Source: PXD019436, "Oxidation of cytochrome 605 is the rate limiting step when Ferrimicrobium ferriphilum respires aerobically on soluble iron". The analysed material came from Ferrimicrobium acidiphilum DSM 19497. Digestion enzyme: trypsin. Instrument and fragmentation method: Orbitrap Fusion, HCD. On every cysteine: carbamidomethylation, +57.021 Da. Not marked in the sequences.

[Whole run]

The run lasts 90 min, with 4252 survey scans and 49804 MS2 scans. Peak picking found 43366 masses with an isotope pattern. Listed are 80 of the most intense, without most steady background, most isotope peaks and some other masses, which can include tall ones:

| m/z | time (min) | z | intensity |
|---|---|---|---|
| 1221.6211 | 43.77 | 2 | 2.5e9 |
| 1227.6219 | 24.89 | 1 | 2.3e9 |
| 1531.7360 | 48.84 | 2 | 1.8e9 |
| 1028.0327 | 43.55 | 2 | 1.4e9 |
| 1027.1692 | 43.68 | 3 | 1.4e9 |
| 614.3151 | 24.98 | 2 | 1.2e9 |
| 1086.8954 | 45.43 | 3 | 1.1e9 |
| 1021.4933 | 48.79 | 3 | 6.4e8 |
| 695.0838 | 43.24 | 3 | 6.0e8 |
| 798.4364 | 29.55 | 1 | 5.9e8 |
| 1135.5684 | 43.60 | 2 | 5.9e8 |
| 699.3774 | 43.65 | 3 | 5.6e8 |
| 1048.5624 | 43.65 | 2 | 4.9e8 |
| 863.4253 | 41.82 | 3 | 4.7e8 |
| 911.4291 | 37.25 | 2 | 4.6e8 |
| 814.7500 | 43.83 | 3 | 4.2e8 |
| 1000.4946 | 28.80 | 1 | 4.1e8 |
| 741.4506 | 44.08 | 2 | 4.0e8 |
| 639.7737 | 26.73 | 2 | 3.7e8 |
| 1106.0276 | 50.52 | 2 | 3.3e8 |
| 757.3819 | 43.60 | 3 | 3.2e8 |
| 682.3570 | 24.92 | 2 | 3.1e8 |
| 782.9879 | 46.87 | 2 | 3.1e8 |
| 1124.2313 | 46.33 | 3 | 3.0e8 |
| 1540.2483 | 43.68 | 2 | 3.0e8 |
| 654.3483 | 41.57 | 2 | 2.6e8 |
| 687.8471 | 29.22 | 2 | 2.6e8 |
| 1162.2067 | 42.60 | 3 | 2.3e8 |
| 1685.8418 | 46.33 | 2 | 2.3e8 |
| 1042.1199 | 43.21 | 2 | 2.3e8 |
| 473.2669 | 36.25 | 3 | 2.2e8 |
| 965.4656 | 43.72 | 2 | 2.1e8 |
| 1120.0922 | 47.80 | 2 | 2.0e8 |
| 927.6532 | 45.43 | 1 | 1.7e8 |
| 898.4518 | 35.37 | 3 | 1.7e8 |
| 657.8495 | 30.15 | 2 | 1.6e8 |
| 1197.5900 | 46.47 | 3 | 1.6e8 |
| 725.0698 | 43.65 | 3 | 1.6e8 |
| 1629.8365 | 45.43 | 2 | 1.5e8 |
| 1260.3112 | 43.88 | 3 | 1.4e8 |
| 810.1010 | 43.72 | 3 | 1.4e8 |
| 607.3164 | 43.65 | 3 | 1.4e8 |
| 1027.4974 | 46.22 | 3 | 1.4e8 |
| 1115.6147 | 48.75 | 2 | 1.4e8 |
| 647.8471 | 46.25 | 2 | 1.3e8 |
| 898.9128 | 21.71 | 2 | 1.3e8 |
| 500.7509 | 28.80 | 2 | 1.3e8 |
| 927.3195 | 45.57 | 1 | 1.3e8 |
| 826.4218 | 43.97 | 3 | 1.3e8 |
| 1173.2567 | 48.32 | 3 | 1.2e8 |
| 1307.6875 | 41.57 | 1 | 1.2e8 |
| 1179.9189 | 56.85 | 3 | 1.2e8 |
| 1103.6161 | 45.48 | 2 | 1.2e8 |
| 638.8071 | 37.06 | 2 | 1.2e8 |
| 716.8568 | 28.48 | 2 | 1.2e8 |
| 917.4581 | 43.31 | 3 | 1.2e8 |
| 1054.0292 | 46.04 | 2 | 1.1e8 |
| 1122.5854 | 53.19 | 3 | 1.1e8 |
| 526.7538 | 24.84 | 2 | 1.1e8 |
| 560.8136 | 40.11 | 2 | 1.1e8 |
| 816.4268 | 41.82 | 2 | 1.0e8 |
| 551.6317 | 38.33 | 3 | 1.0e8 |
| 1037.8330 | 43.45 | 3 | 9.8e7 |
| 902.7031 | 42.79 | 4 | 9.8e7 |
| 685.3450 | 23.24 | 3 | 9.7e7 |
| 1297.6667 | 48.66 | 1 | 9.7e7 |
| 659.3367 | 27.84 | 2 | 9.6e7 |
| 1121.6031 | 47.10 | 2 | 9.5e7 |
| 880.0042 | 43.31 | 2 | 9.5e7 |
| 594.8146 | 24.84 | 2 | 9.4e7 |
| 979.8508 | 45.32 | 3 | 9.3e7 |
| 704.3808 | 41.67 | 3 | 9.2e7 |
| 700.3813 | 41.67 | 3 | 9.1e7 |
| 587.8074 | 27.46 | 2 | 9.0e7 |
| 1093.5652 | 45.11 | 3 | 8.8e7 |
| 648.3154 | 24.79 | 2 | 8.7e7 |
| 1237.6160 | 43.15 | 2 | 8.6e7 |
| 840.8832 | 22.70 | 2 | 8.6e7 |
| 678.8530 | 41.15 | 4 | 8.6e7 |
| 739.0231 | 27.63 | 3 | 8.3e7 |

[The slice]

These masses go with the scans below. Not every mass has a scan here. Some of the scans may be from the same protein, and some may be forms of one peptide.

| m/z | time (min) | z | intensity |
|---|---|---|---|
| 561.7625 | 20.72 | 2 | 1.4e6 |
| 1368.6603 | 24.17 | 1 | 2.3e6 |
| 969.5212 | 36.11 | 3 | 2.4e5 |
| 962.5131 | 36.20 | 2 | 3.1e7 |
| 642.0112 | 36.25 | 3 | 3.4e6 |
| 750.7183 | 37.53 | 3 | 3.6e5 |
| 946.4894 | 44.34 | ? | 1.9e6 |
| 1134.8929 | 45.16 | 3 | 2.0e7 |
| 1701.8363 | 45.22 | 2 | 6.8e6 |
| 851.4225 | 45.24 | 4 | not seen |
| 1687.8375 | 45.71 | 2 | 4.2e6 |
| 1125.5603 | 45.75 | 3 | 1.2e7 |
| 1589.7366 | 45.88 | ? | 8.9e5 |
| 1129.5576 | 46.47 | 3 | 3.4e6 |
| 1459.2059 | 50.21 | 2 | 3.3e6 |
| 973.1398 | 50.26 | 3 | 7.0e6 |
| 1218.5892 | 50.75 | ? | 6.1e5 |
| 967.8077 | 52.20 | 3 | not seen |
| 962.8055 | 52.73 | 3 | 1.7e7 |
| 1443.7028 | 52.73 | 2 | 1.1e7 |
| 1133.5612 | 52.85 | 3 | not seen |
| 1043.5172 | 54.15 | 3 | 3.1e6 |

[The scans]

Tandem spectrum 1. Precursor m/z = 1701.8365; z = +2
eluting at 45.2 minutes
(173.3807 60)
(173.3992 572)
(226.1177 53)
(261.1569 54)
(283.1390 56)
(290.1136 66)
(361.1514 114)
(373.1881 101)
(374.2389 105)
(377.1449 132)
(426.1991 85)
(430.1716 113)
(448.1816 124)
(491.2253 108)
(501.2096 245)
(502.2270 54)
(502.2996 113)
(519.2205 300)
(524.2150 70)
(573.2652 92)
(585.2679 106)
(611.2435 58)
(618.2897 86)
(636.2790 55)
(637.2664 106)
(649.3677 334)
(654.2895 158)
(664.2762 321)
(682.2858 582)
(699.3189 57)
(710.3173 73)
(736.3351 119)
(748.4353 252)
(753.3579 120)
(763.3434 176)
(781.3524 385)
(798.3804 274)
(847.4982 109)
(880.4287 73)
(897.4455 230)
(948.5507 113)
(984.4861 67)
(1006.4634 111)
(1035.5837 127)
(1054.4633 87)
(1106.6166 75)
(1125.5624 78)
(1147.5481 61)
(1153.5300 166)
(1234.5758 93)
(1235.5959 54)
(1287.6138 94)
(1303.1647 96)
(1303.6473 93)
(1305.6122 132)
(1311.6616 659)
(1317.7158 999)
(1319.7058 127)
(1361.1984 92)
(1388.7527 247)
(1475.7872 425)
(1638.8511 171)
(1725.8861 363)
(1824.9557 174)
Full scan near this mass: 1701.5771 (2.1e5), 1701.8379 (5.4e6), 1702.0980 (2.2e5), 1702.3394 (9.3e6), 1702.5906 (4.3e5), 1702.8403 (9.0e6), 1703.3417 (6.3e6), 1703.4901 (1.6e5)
Identified fragments:
m/z 261.1569: y_2 +NK
m/z 374.2389: y_3 +L
m/z 502.2996: y_4 +Q
m/z 649.3677: y_5 +F
m/z 748.4353: y_6 +V
m/z 847.4982: y_7 +V
m/z 948.5507: y_8 +T
m/z 1035.5837: y_9 +S
m/z 1106.6166: y_10 +A
m/z 1317.7158: y_12 +PN
m/z 1388.7527: y_13 +A
m/z 1475.7872: y_14 +S
m/z 1638.8511: y_15 +Y
m/z 1725.8861: y_16 +S
m/z 1824.9557: y_17 +V
m/z 1311.6616: y_25^2
m/z 1361.1984: y_26^2 +V
m/z 377.1449: b_3 +SAW(+31.99)
m/z 448.1816: b_4 +A
m/z 519.2205: b_5 +A
m/z 682.2858: b_6 +Y
m/z 781.3524: b_7 +V
m/z 1006.4634: b_10 +PGA
m/z 1153.5300: b_11 +F
m/z 430.1716: b_4-H2O
m/z 501.2096: b_5-H2O
m/z 664.2762: b_6-H2O
m/z 763.3434: b_7-H2O
m/z 491.2253: a_5
m/z 654.2895: a_6
m/z 753.3579: a_7
m/z 226.1177: int(PGA)
m/z 283.1390: int(APN)
m/z 290.1136: int(AW(+31.99))
m/z 361.1514: int(AW(+31.99)A)
m/z 373.1881: int(PGAF)
m/z 426.1991: int(PDNV)
m/z 524.2150: int(W(+31.99)AAY)
m/z 585.2679: int(PGAFPD)
Proposed peptide: SAW(+31.99)AAYVPGAFPDNVVSYSAPNASTVVFQLNK [probable, 85%]; none of these [outside chance, 15%]

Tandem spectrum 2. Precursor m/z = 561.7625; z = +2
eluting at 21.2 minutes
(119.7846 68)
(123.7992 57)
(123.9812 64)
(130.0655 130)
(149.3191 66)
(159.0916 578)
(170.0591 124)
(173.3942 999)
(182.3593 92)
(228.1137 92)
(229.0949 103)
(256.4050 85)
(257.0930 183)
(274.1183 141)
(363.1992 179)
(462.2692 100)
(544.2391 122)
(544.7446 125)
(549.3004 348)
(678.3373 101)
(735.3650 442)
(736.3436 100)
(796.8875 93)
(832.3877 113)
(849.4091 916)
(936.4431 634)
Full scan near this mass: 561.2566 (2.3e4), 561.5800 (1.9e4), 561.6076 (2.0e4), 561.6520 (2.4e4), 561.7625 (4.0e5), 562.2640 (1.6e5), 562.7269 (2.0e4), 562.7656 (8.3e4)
Identified fragments:
m/z 363.1992: y_3 +TSR
m/z 462.2692: y_4 +V
m/z 549.3004: y_5 +S
m/z 678.3373: y_6 +E
m/z 735.3650: y_7 +G
m/z 849.4091: y_8 +N
m/z 936.4431: y_9 +S
m/z 274.1183: b_2 +WS
m/z 832.3877: y_8-NH3
m/z 159.0916: imm W
Proposed peptide: WSNGESVTSR [secure, 99%]

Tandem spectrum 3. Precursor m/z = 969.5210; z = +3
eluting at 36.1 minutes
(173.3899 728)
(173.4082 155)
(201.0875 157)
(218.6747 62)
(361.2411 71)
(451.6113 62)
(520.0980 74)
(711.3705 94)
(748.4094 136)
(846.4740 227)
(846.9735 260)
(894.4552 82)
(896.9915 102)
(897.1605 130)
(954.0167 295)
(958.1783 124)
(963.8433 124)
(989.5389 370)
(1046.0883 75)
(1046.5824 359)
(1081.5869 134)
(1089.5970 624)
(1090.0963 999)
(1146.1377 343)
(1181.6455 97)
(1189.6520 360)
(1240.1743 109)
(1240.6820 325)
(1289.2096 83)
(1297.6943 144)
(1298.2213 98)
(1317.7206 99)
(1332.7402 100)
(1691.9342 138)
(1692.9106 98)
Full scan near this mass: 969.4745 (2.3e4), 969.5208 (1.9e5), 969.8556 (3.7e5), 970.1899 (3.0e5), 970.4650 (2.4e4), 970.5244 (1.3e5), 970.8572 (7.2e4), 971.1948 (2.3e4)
Identified fragments:
m/z 361.2411: y_3 +TLK
m/z 1332.7402: y_12
m/z 748.4094: y_13^2 +Y
m/z 1691.9342: y_15 +PV
m/z 846.4740: y_15^2
m/z 896.9915: y_16^2 +T
m/z 954.0167: y_17^2 +N
m/z 989.5389: y_18^2 +A
m/z 1046.0883: y_19^2 +L
m/z 1089.5970: y_20^2 +S
m/z 1146.1377: y_21^2 +L
m/z 1189.6520: y_22^2 +S
m/z 1240.1743: y_23^2 +T
m/z 201.0875: b_2 +AE
m/z 711.3705: b_7-H2O
m/z 963.8433: p-NH3^3
m/z 846.9735: y_15^2 isotope
m/z 1090.0963: y_20^2 isotope
Proposed peptide: AELNTSLSLANTPVYSNNNKTVTITLK [secure, 99%]

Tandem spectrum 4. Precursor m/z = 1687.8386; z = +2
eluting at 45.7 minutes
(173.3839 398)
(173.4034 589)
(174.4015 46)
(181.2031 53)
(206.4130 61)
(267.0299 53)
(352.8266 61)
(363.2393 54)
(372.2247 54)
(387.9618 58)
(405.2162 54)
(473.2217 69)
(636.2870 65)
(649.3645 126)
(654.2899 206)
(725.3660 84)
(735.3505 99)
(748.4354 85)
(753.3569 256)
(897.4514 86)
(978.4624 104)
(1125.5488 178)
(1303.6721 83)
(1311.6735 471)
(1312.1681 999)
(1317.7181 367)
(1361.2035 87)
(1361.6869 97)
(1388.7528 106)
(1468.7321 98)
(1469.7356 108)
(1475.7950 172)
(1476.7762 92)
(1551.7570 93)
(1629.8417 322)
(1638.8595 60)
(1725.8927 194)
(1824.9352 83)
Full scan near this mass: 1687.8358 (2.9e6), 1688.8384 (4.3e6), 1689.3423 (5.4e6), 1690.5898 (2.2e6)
Identified fragments:
m/z 649.3645: y_5
m/z 748.4354: y_6 +V
m/z 1317.7181: y_12
m/z 1388.7528: y_13 +A
m/z 1475.7950: y_14 +S
m/z 1638.8595: y_15 +Y
m/z 1725.8927: y_16 +S
m/z 1824.9352: y_17 +V
m/z 1311.6735: y_25^2
m/z 1361.2035: y_26^2 +V
m/z 654.2899: b_6
m/z 753.3569: b_7 +V
m/z 978.4624: b_10 +PGA
m/z 1125.5488: b_11 +F
m/z 1469.7356: y_28-NH3^2
m/z 473.2217: b_5-H2O
m/z 636.2870: b_6-H2O
m/z 735.3505: b_7-H2O
m/z 725.3660: a_7
m/z 405.2162: int(AAYV)
m/z 1312.1681: y_25^2 isotope
Proposed peptide: SAW(+3.99)AAYVPGAFPDNVVSYSAPNASTVVFQLNK [outside chance, 35%]; none of these [favoured, 65%]

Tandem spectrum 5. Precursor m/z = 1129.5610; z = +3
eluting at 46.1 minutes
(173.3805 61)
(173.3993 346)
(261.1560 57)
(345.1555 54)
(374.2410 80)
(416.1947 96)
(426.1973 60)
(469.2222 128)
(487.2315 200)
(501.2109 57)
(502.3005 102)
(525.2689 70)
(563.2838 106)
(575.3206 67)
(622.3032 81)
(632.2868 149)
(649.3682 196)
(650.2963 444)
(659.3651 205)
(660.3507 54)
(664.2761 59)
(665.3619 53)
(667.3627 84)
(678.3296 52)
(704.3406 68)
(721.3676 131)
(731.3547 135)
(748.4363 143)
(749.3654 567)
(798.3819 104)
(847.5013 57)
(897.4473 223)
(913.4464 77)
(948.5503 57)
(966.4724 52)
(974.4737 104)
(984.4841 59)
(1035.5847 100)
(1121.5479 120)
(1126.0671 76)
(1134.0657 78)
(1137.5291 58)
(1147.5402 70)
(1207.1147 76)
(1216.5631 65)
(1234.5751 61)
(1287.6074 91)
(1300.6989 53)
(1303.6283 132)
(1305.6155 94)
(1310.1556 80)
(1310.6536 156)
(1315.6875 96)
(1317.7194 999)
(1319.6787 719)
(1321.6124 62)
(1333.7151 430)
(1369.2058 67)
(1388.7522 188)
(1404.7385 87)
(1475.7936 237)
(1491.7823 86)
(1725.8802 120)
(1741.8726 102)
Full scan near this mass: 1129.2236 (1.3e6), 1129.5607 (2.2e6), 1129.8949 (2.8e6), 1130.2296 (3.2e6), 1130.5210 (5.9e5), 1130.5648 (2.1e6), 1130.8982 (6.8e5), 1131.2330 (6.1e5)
Compared with scan 1, the neutral mass is about 16.00 Da lighter. Shared peaks include that scan's y_6, y_7, y_8, y_9, y_12, y_13, y_14 and y_16.
Identified fragments:
m/z 261.1560: y_2 +NK
m/z 374.2410: y_3 +L
m/z 502.3005: y_4 +Q
m/z 649.3682: y_5 +F
m/z 748.4363: y_6 +V
m/z 847.5013: y_7 +V
m/z 948.5503: y_8 +T
m/z 1035.5847: y_9 +S
m/z 1317.7194: y_12 +PNA
m/z 659.3651: y_12^2
m/z 1388.7522: y_13 +A
m/z 1475.7936: y_14 +S
m/z 1725.8802: y_16 +SY
m/z 1207.1147: y_22^2
m/z 1319.6787: y_25^2 +PGA
m/z 1369.2058: y_26^2 +V
m/z 345.1555: b_3 +SAW
m/z 416.1947: b_4 +A
m/z 487.2315: b_5 +A
m/z 650.2963: b_6 +Y
m/z 749.3654: b_7 +V
m/z 974.4737: b_10 +PGA
m/z 1121.5479: b_11 +F
m/z 1234.5751: b_12 +P(+15.99)
m/z 1300.6989: y_12-NH3
m/z 1310.6536: y_25-H2O^2
m/z 469.2222: b_5-H2O
m/z 632.2868: b_6-H2O
m/z 731.3547: b_7-H2O
m/z 622.3032: a_6
m/z 721.3676: a_7
Proposed peptide: SAWAAYVPGAFP(+15.99)DNVVSYSAPNASTVVFQLNK [favoured, 65%]; none of these [outside chance, 35%]

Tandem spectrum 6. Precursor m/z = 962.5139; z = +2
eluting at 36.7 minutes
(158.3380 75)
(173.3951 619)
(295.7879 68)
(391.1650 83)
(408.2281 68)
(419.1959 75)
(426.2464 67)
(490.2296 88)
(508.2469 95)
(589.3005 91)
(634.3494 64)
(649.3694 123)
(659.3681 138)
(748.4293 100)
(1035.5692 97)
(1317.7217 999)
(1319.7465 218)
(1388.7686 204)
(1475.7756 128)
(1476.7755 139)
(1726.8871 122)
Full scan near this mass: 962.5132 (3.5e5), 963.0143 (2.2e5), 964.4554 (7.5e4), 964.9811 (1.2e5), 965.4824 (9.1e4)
Relative to scan 1, the neutral mass is about 1478.65 Da lighter. Shared peaks include scan 1's y_5, y_6, y_9, y_12, y_13 and y_14.
Identified fragments:
m/z 649.3694: y_5
m/z 748.4293: y_6 +V
m/z 1035.5692: y_9 +STV
m/z 1317.7217: y_12 +PNA
m/z 659.3681: y_12^2
m/z 1388.7686: y_13 +A
m/z 1475.7756: y_14 +S
m/z 589.3005: b_6-H2O
m/z 419.1959: int(YSAP)
m/z 1476.7755: y_14 isotope
Proposed peptide: VVSYSAPNASTVVFQLNK [probable, 90%]

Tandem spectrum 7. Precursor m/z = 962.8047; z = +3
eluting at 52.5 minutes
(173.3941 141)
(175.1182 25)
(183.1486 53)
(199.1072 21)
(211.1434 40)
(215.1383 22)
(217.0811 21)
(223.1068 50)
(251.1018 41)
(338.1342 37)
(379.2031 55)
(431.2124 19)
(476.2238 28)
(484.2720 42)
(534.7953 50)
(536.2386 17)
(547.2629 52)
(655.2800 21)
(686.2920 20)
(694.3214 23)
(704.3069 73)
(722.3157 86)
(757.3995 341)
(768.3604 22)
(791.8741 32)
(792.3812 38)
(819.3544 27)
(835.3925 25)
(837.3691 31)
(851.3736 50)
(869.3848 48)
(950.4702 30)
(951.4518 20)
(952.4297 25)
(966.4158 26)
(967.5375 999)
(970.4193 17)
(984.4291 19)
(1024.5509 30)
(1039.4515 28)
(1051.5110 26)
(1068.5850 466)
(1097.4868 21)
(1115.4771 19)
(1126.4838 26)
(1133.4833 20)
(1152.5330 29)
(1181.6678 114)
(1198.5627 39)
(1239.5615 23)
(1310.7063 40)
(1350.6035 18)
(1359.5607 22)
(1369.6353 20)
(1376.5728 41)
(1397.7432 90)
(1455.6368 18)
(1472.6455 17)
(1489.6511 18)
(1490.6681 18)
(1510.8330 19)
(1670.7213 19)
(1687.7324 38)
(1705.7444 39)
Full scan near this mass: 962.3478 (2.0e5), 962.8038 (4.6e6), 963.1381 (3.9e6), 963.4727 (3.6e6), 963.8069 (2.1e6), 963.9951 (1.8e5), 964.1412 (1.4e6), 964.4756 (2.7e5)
Identified fragments:
m/z 175.1182: y_1 +R
m/z 476.2238: y_3 +WD
m/z 547.2629: y_4 +A
m/z 757.3995: y_6 +PI
m/z 379.2031: y_6^2
m/z 967.5375: y_8 +PL
m/z 484.2720: y_8^2
m/z 1068.5850: y_9 +T
m/z 534.7953: y_9^2
m/z 1181.6678: y_10 +I
m/z 1310.7063: y_11 +Q(+0.98)
m/z 1397.7432: y_12 +S
m/z 1510.8330: y_13 +L
m/z 251.1018: b_2 +SY
m/z 338.1342: b_3 +S
m/z 536.2386: b_5 +PT
m/z 722.3157: b_6 +W
m/z 869.3848: b_7 +F
m/z 970.4193: b_8 +T
m/z 1133.4833: b_9 +Y
m/z 1376.5728: b_11 +NE
m/z 1489.6511: b_12 +L
m/z 1705.7444: b_14 +SQ(+0.98)
m/z 950.4702: y_16-NH3^2
m/z 704.3069: b_6-H2O
m/z 851.3736: b_7-H2O
m/z 952.4297: b_8-H2O
m/z 1115.4771: b_9-H2O
m/z 1359.5607: b_11-NH3
m/z 1472.6455: b_12-NH3
m/z 1687.7324: b_14-H2O
m/z 223.1068: a_2
m/z 694.3214: a_6
m/z 183.1486: int(PL-CO)
m/z 199.1072: int(PT)
m/z 211.1434: int(PL)
m/z 215.1383: int(IT)
m/z 217.0811: int(SQ(+0.98))
m/z 431.2124: int(SQ(+0.98)IT)
Proposed peptide: SYSPTWFTYNELSQ(+0.98)ITPLPIAWDR [secure, 99%]

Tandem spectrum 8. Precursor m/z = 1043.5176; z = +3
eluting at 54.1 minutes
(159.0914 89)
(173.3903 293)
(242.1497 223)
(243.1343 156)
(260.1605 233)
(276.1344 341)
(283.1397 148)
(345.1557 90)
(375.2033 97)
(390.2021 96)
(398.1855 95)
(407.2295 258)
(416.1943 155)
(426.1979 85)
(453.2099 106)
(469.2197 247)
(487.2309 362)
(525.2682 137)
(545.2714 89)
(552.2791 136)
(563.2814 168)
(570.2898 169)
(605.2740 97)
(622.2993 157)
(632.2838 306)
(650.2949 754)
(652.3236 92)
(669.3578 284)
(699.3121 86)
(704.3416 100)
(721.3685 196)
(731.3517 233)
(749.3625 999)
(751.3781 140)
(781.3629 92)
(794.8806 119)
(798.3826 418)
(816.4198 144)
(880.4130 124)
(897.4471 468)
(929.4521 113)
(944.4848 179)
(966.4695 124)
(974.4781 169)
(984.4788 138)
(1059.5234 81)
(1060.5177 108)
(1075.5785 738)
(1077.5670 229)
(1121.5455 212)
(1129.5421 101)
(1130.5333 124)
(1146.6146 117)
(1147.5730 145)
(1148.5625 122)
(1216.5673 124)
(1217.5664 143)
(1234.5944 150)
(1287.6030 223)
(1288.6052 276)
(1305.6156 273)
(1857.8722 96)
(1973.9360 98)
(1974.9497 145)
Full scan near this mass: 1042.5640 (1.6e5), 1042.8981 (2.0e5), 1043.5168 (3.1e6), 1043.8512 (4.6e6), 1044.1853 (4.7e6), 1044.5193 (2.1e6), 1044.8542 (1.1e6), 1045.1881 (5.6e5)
Identified fragments:
m/z 260.1605: y_2 +QL
m/z 407.2295: y_3 +F
m/z 1075.5785: y_10
m/z 1146.6146: y_11 +A
m/z 345.1557: b_3 +SAW
m/z 416.1943: b_4 +A
m/z 487.2309: b_5 +A
m/z 650.2949: b_6 +Y
m/z 749.3625: b_7 +V
m/z 974.4781: b_10 +PGA
m/z 1121.5455: b_11 +F
m/z 242.1497: y_2-H2O
m/z 243.1343: y_2-NH3
m/z 390.2021: y_3-NH3
m/z 398.1855: b_4-H2O
m/z 469.2197: b_5-H2O
m/z 632.2838: b_6-H2O
m/z 731.3517: b_7-H2O
m/z 622.2993: a_6
m/z 721.3685: a_7
m/z 276.1344: int(FQ)
m/z 283.1397: int(APN)
m/z 375.2033: int(VFQ)
m/z 426.1979: int(PDNV)
m/z 525.2682: int(PDNVV)
m/z 570.2898: int(PNASTV)
m/z 159.0914: imm W
Proposed peptide: SAWAAYVPGAFPDNVVSYSAPNASTVVFQL [probable, 90%]

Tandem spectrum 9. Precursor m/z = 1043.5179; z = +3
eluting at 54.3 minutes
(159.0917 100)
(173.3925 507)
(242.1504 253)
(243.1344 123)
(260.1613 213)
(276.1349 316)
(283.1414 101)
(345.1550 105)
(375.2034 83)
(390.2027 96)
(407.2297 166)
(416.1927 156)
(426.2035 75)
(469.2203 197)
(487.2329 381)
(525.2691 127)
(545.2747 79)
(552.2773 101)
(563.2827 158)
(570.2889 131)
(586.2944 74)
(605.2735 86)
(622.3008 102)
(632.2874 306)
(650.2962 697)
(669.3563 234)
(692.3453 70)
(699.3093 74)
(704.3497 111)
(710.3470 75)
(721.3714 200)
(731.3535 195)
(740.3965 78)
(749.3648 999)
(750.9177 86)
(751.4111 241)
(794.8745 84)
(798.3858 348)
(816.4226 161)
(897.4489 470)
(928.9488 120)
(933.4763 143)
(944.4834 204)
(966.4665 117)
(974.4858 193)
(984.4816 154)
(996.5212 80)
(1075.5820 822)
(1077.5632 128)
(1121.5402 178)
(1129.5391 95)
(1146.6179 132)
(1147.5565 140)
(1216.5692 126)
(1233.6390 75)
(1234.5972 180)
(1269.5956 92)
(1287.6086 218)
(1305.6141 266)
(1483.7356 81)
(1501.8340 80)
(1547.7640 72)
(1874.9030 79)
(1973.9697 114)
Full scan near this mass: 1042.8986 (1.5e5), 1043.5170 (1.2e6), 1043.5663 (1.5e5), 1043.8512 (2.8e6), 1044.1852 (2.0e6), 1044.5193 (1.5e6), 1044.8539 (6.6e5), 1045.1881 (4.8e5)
The same precursor as scan 8 and at about the same time. The peaks in common include scan 8's b_6, b_7, b_10, b_11, y_2, y_3, y_10 and y_11.
Identified fragments:
m/z 260.1613: y_2 +QL
m/z 407.2297: y_3 +F
m/z 1075.5820: y_10
m/z 1146.6179: y_11 +A
m/z 1233.6390: y_12 +S
m/z 1483.7356: y_14 +SY
m/z 345.1550: b_3 +SAW
m/z 416.1927: b_4 +A
m/z 487.2329: b_5 +A
m/z 650.2962: b_6 +Y
m/z 749.3648: b_7 +V
m/z 974.4858: b_10 +PGA
m/z 1121.5402: b_11 +F
m/z 242.1504: y_2-H2O
m/z 243.1344: y_2-NH3
m/z 390.2027: y_3-NH3
m/z 469.2203: b_5-H2O
m/z 632.2874: b_6-H2O
m/z 731.3535: b_7-H2O
m/z 622.3008: a_6
m/z 721.3714: a_7
m/z 276.1349: int(FQ)
m/z 283.1414: int(APN)
m/z 375.2034: int(VFQ)
m/z 525.2691: int(PDNVV)
m/z 570.2889: int(PNASTV)
m/z 159.0917: imm W
Proposed peptide: SAWAAYVPGAFPDNVVSYSAPNASTVVFQL [probable, 90%]

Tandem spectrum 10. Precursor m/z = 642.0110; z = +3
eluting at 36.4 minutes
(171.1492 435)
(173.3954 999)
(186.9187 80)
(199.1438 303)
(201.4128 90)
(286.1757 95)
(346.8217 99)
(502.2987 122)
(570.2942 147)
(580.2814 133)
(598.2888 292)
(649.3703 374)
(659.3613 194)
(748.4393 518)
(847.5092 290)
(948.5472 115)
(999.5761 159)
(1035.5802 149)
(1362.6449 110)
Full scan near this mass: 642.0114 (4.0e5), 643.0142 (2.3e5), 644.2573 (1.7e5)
The same neutral mass as scan 6, in a different charge state and at about the same time. Recurring here: scan 6's y_5, y_6, y_9 and y_12^2.
Identified fragments:
m/z 502.2987: y_4
m/z 649.3703: y_5 +F
m/z 748.4393: y_6 +V
m/z 847.5092: y_7 +V
m/z 948.5472: y_8 +T
m/z 1035.5802: y_9 +S
m/z 659.3613: y_12^2 +PNA
m/z 199.1438: b_2 +VV
m/z 286.1757: b_3 +S
m/z 171.1492: a_2
Proposed peptide: VVSYSAPNASTVVFQLNK [secure, 99%]

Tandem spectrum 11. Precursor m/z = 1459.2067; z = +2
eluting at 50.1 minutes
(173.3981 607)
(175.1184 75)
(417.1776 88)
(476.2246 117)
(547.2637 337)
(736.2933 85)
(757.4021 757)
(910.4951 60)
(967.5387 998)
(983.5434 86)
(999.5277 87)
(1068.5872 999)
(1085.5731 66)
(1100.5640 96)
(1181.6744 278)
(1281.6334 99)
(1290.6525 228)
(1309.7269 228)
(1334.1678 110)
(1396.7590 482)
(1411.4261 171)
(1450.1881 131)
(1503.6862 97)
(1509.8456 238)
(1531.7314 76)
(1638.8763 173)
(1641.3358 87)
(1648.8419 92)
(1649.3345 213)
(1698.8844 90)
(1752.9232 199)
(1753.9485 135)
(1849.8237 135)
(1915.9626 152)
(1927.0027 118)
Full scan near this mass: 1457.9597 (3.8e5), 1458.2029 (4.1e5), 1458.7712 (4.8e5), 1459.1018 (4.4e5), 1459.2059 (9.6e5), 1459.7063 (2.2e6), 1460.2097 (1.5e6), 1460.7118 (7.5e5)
Relative to scan 7, the neutral mass is about 31.01 Da heavier. The peaks in common include that scan's y_1, y_3, y_4, y_6, y_8, y_9 and y_10.
Identified fragments:
m/z 175.1184: y_1 +R
m/z 476.2246: y_3 +WD
m/z 547.2637: y_4 +A
m/z 757.4021: y_6 +PI
m/z 967.5387: y_8 +PL
m/z 1068.5872: y_9 +T
m/z 1181.6744: y_10 +I
m/z 1309.7269: y_11 +Q
m/z 1396.7590: y_12 +S
m/z 1509.8456: y_13 +L
m/z 1638.8763: y_14 +E
m/z 1752.9232: y_15 +N
m/z 1915.9626: y_16 +Y
m/z 1290.6525: y_21^2
m/z 1334.1678: y_22^2 +S
m/z 1849.8237: b_15
m/z 1281.6334: y_21-H2O^2
m/z 417.1776: b_4-H2O
m/z 736.2933: b_6-H2O
m/z 1450.1881: p-H2O^2
Proposed peptide: SYSPTW(+31.99)FTYNELSQITPLPIAWDR [probable, 85%]; none of these [outside chance, 15%]

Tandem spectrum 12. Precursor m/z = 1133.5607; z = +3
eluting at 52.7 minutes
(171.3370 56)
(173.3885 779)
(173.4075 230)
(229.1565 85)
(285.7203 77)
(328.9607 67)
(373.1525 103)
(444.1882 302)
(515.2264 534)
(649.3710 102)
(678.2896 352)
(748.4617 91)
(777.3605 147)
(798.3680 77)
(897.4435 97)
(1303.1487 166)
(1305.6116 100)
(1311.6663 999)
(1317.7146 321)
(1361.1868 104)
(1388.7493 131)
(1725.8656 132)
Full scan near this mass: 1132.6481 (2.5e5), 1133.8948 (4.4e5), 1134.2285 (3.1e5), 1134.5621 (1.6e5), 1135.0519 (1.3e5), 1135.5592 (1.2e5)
Identified fragments:
m/z 649.3710: y_5
m/z 1317.7146: y_12
m/z 1388.7493: y_13 +A
m/z 1725.8656: y_16 +SYS
m/z 1311.6663: y_25^2
m/z 1361.1868: y_26^2 +V
m/z 373.1525: b_3 +(+27.99)-SAW
m/z 444.1882: b_4 +A
m/z 515.2264: b_5 +A
m/z 678.2896: b_6 +Y
m/z 777.3605: b_7 +V
m/z 1303.1487: y_25-NH3^2
Proposed peptide: (+27.99)-SAWAAYVPGAFPDNVVSYSAPNASTVVFQLNK [uncertain, 40%]; none of these [uncertain, 60%]

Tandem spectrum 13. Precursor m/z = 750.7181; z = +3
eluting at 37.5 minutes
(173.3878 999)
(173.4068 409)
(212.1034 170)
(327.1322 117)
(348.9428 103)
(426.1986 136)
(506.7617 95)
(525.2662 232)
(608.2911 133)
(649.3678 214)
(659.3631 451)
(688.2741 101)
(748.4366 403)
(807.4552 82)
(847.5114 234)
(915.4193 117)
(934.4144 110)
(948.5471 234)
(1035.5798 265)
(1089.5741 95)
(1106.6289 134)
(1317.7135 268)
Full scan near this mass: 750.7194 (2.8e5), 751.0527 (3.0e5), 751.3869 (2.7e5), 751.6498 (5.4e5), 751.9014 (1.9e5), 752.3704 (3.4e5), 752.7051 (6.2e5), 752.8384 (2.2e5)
Against scan 6, this peptide measures about 326.12 Da heavier. Shared peaks include that scan's y_5, y_6, y_9, y_12 and y_12^2.
Identified fragments:
m/z 649.3678: y_5
m/z 748.4366: y_6 +V
m/z 847.5114: y_7 +V
m/z 948.5471: y_8 +T
m/z 1035.5798: y_9 +S
m/z 1106.6289: y_10 +A
m/z 1317.7135: y_12 +PN
m/z 659.3631: y_12^2
m/z 327.1322: b_3 +PDN
m/z 426.1986: b_4 +V
m/z 525.2662: b_5 +V
m/z 1089.5741: y_10-NH3
m/z 915.4193: b_9-H2O
m/z 212.1034: int(PN)
Proposed peptide: PDNVVSYSAPNASTVVFQLNK [secure, 99%]

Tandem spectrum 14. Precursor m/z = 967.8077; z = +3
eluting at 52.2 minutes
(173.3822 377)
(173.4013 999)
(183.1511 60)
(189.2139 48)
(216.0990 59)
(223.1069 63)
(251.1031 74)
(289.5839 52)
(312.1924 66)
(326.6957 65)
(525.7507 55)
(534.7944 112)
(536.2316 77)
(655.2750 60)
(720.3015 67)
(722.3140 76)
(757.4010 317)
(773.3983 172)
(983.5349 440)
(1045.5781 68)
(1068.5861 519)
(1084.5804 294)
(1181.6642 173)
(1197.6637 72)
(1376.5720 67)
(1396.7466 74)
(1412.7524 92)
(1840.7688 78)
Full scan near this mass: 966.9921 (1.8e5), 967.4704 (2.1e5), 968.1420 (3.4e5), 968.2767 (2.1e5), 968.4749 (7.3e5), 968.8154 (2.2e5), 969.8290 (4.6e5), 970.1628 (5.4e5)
Identified fragments:
m/z 773.3983: y_6
m/z 983.5349: y_8 +PL
m/z 1084.5804: y_9 +T
m/z 1197.6637: y_10 +I
m/z 1412.7524: y_12 +SQ
m/z 251.1031: b_2 +SY
m/z 536.2316: b_5 +SPT
m/z 722.3140: b_6 +W
m/z 1376.5720: b_11
m/z 223.1069: a_2
m/z 312.1924: int(ITP)
Proposed peptide: SYSPTWFTYNELSQITPLPIAW(+15.99)DR [outside chance, 25%]; SYSPTWFTYNELSQITP(+15.99)LPIAWDR [outside chance, 5%]; none of these [favoured, 70%]

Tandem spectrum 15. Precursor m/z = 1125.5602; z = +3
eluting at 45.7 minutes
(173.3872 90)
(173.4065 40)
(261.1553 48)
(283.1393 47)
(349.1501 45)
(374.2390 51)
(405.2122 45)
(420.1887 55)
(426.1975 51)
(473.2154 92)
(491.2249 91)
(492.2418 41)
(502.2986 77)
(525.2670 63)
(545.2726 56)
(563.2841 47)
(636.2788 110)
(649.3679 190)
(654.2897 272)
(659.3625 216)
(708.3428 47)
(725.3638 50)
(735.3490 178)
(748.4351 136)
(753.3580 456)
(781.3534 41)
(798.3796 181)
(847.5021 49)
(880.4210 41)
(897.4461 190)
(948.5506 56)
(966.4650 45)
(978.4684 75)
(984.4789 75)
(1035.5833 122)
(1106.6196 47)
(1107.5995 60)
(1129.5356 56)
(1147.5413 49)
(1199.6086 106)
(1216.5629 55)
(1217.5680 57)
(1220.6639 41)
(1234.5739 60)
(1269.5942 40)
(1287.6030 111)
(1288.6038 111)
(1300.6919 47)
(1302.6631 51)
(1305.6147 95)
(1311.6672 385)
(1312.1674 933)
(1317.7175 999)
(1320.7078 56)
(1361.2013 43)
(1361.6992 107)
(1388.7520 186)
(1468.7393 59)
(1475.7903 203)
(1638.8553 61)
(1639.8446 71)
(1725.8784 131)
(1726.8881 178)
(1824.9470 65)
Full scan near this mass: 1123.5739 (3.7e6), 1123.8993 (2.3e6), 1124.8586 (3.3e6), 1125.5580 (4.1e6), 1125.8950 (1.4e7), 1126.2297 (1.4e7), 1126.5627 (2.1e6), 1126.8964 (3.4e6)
Compared with scan 1, the neutral mass is about 28.00 Da lighter. The peaks in common include that scan's y_12, y_13, y_14, y_15, y_16, y_17, y_25^2 and y_26^2. Shifted by that mass: scan 1's b_3 to 349.1501, b_4 to 420.1887, b_5 to 491.2249, b_6 to 654.2897, b_7 to 753.3580.
Identified fragments:
m/z 261.1553: y_2 +NK
m/z 374.2390: y_3 +L
m/z 502.2986: y_4 +Q
m/z 649.3679: y_5 +F
m/z 748.4351: y_6 +V
m/z 847.5021: y_7 +V
m/z 948.5506: y_8 +T
m/z 1035.5833: y_9 +S
m/z 1106.6196: y_10 +A
m/z 1220.6639: y_11 +N
m/z 1317.7175: y_12 +P
m/z 659.3625: y_12^2
m/z 1388.7520: y_13 +A
m/z 1475.7903: y_14 +S
m/z 1638.8553: y_15 +Y
m/z 1725.8784: y_16 +S
m/z 1824.9470: y_17 +V
m/z 1311.6672: y_25^2
m/z 1361.2013: y_26^2 +V
m/z 349.1501: b_3 +SAW(+3.99)
m/z 420.1887: b_4 +A
m/z 491.2249: b_5 +A
m/z 654.2897: b_6 +Y
m/z 753.3580: b_7 +V
m/z 978.4684: b_10 +PGA
m/z 1300.6919: y_12-NH3
m/z 1302.6631: y_25-H2O^2
m/z 473.2154: b_5-H2O
m/z 636.2788: b_6-H2O
m/z 735.3490: b_7-H2O
m/z 725.3638: a_7
m/z 283.1393: int(APN)
m/z 405.2122: int(AAYV)
m/z 426.1975: int(PDNV)
m/z 525.2670: int(PDNVV)
m/z 1312.1674: y_25^2 isotope
m/z 1361.6992: y_26^2 isotope
m/z 1639.8446: y_15 isotope
m/z 1726.8881: y_16 isotope
Proposed peptide: SAW(+3.99)AAYVPGAFPDNVVSYSAPNASTVVFQLNK [probable, 85%]; none of these [outside chance, 15%]

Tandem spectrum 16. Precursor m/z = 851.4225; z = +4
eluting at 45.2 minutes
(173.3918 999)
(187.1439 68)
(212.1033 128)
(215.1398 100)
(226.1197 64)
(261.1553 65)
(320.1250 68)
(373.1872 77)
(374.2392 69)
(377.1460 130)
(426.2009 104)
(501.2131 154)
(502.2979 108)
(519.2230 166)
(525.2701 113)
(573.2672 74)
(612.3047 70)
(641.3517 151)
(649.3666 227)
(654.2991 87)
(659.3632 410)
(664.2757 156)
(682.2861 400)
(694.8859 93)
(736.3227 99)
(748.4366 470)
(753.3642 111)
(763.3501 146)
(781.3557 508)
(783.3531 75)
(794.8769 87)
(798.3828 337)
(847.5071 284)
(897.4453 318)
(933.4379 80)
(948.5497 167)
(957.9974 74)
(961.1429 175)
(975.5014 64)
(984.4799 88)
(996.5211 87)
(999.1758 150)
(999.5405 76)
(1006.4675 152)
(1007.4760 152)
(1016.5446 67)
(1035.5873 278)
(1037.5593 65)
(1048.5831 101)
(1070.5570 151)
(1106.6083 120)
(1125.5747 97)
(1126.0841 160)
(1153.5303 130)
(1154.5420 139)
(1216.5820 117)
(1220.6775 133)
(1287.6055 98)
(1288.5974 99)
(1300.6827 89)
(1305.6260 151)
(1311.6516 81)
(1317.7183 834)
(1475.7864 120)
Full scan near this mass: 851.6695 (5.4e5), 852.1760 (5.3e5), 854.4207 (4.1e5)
The same neutral mass as scan 1, in a different charge state and at about the same time. Recurring here: that scan's y_6, y_7, y_8, y_9, y_10, y_12, y_14 and y_25^2.
Identified fragments:
m/z 261.1553: y_2 +NK
m/z 374.2392: y_3 +L
m/z 502.2979: y_4 +Q
m/z 649.3666: y_5 +F
m/z 748.4366: y_6 +V
m/z 847.5071: y_7 +V
m/z 948.5497: y_8 +T
m/z 1035.5873: y_9 +S
m/z 1106.6083: y_10 +A
m/z 1220.6775: y_11 +N
m/z 1317.7183: y_12 +P
m/z 659.3632: y_12^2
m/z 694.8859: y_13^2 +A
m/z 1475.7864: y_14 +S
m/z 1125.5747: y_21^2
m/z 1311.6516: y_25^2
m/z 377.1460: b_3 +SAW(+31.99)
m/z 519.2230: b_5 +AA
m/z 682.2861: b_6 +Y
m/z 781.3557: b_7 +V
m/z 1006.4675: b_10 +PGA
m/z 1153.5303: b_11 +F
m/z 1300.6827: y_12-NH3
m/z 501.2131: b_5-H2O
m/z 664.2757: b_6-H2O
m/z 763.3501: b_7-H2O
m/z 212.1033: int(PN)
m/z 226.1197: int(PGA)
m/z 373.1872: int(PGAF)
m/z 426.2009: int(PDNV)
m/z 525.2701: int(PDNVV)
m/z 1007.4760: b_10 isotope
m/z 1126.0841: y_21^2 isotope
m/z 1154.5420: b_11 isotope
Proposed peptide: SAW(+31.99)AAYVPGAFPDNVVSYSAPNASTVVFQLNK [probable, 85%]; none of these [outside chance, 15%]

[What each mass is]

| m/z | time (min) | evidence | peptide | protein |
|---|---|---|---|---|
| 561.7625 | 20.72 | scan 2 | WSNGESVTSR | oppA |
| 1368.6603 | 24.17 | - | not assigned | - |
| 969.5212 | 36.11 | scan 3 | AELNTSLSLANTPVYSNNNKTVTITLK | oppA |
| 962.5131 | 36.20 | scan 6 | VVSYSAPNASTVVFQLNK | oppA |
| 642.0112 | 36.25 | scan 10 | VVSYSAPNASTVVFQLNK | oppA |
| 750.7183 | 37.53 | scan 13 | PDNVVSYSAPNASTVVFQLNK | oppA |
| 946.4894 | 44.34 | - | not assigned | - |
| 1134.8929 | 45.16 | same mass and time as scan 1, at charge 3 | SAW(+31.99)AAYVPGAFPDNVVSYSAPNASTVVFQLNK | oppA |
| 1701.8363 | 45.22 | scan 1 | SAW(+31.99)AAYVPGAFPDNVVSYSAPNASTVVFQLNK | oppA |
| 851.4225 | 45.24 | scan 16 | SAW(+31.99)AAYVPGAFPDNVVSYSAPNASTVVFQLNK | oppA |
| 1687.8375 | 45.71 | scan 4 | SAW(+3.99)AAYVPGAFPDNVVSYSAPNASTVVFQLNK (only a guess) | oppA, if the peptide is right |
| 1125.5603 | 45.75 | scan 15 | SAW(+3.99)AAYVPGAFPDNVVSYSAPNASTVVFQLNK | oppA |
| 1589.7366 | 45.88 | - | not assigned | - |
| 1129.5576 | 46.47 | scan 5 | SAWAAYVPGAFP(+15.99)DNVVSYSAPNASTVVFQLNK (uncertain) | oppA, if the peptide is right |
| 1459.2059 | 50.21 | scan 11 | SYSPTW(+31.99)FTYNELSQITPLPIAWDR | oppA |
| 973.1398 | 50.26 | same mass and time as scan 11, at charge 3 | SYSPTW(+31.99)FTYNELSQITPLPIAWDR | oppA |
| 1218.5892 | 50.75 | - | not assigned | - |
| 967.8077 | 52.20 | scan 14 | SYSPTWFTYNELSQITPLPIAW(+15.99)DR (only a guess) | oppA, if the peptide is right |
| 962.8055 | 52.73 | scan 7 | SYSPTWFTYNELSQ(+0.98)ITPLPIAWDR | oppA |
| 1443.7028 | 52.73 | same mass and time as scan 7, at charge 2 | SYSPTWFTYNELSQ(+0.98)ITPLPIAWDR | oppA |
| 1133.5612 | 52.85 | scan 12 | (+27.99)-SAWAAYVPGAFPDNVVSYSAPNASTVVFQLNK (only a guess) | oppA, if the peptide is right |
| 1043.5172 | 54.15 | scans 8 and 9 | SAWAAYVPGAFPDNVVSYSAPNASTVVFQL | oppA |

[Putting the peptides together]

- Scans 1, 2, 3, 6, 7, 8, 9, 10, 11, 13, 15 and 16: 7 peptides of Periplasmic oligopeptide-binding protein (oppA, A0A0D8FXN5). These scans cover residues 106-132, 136-145 and 159-214 of its 626 residues. Scans 4, 5, 12 and 14 may belong here too.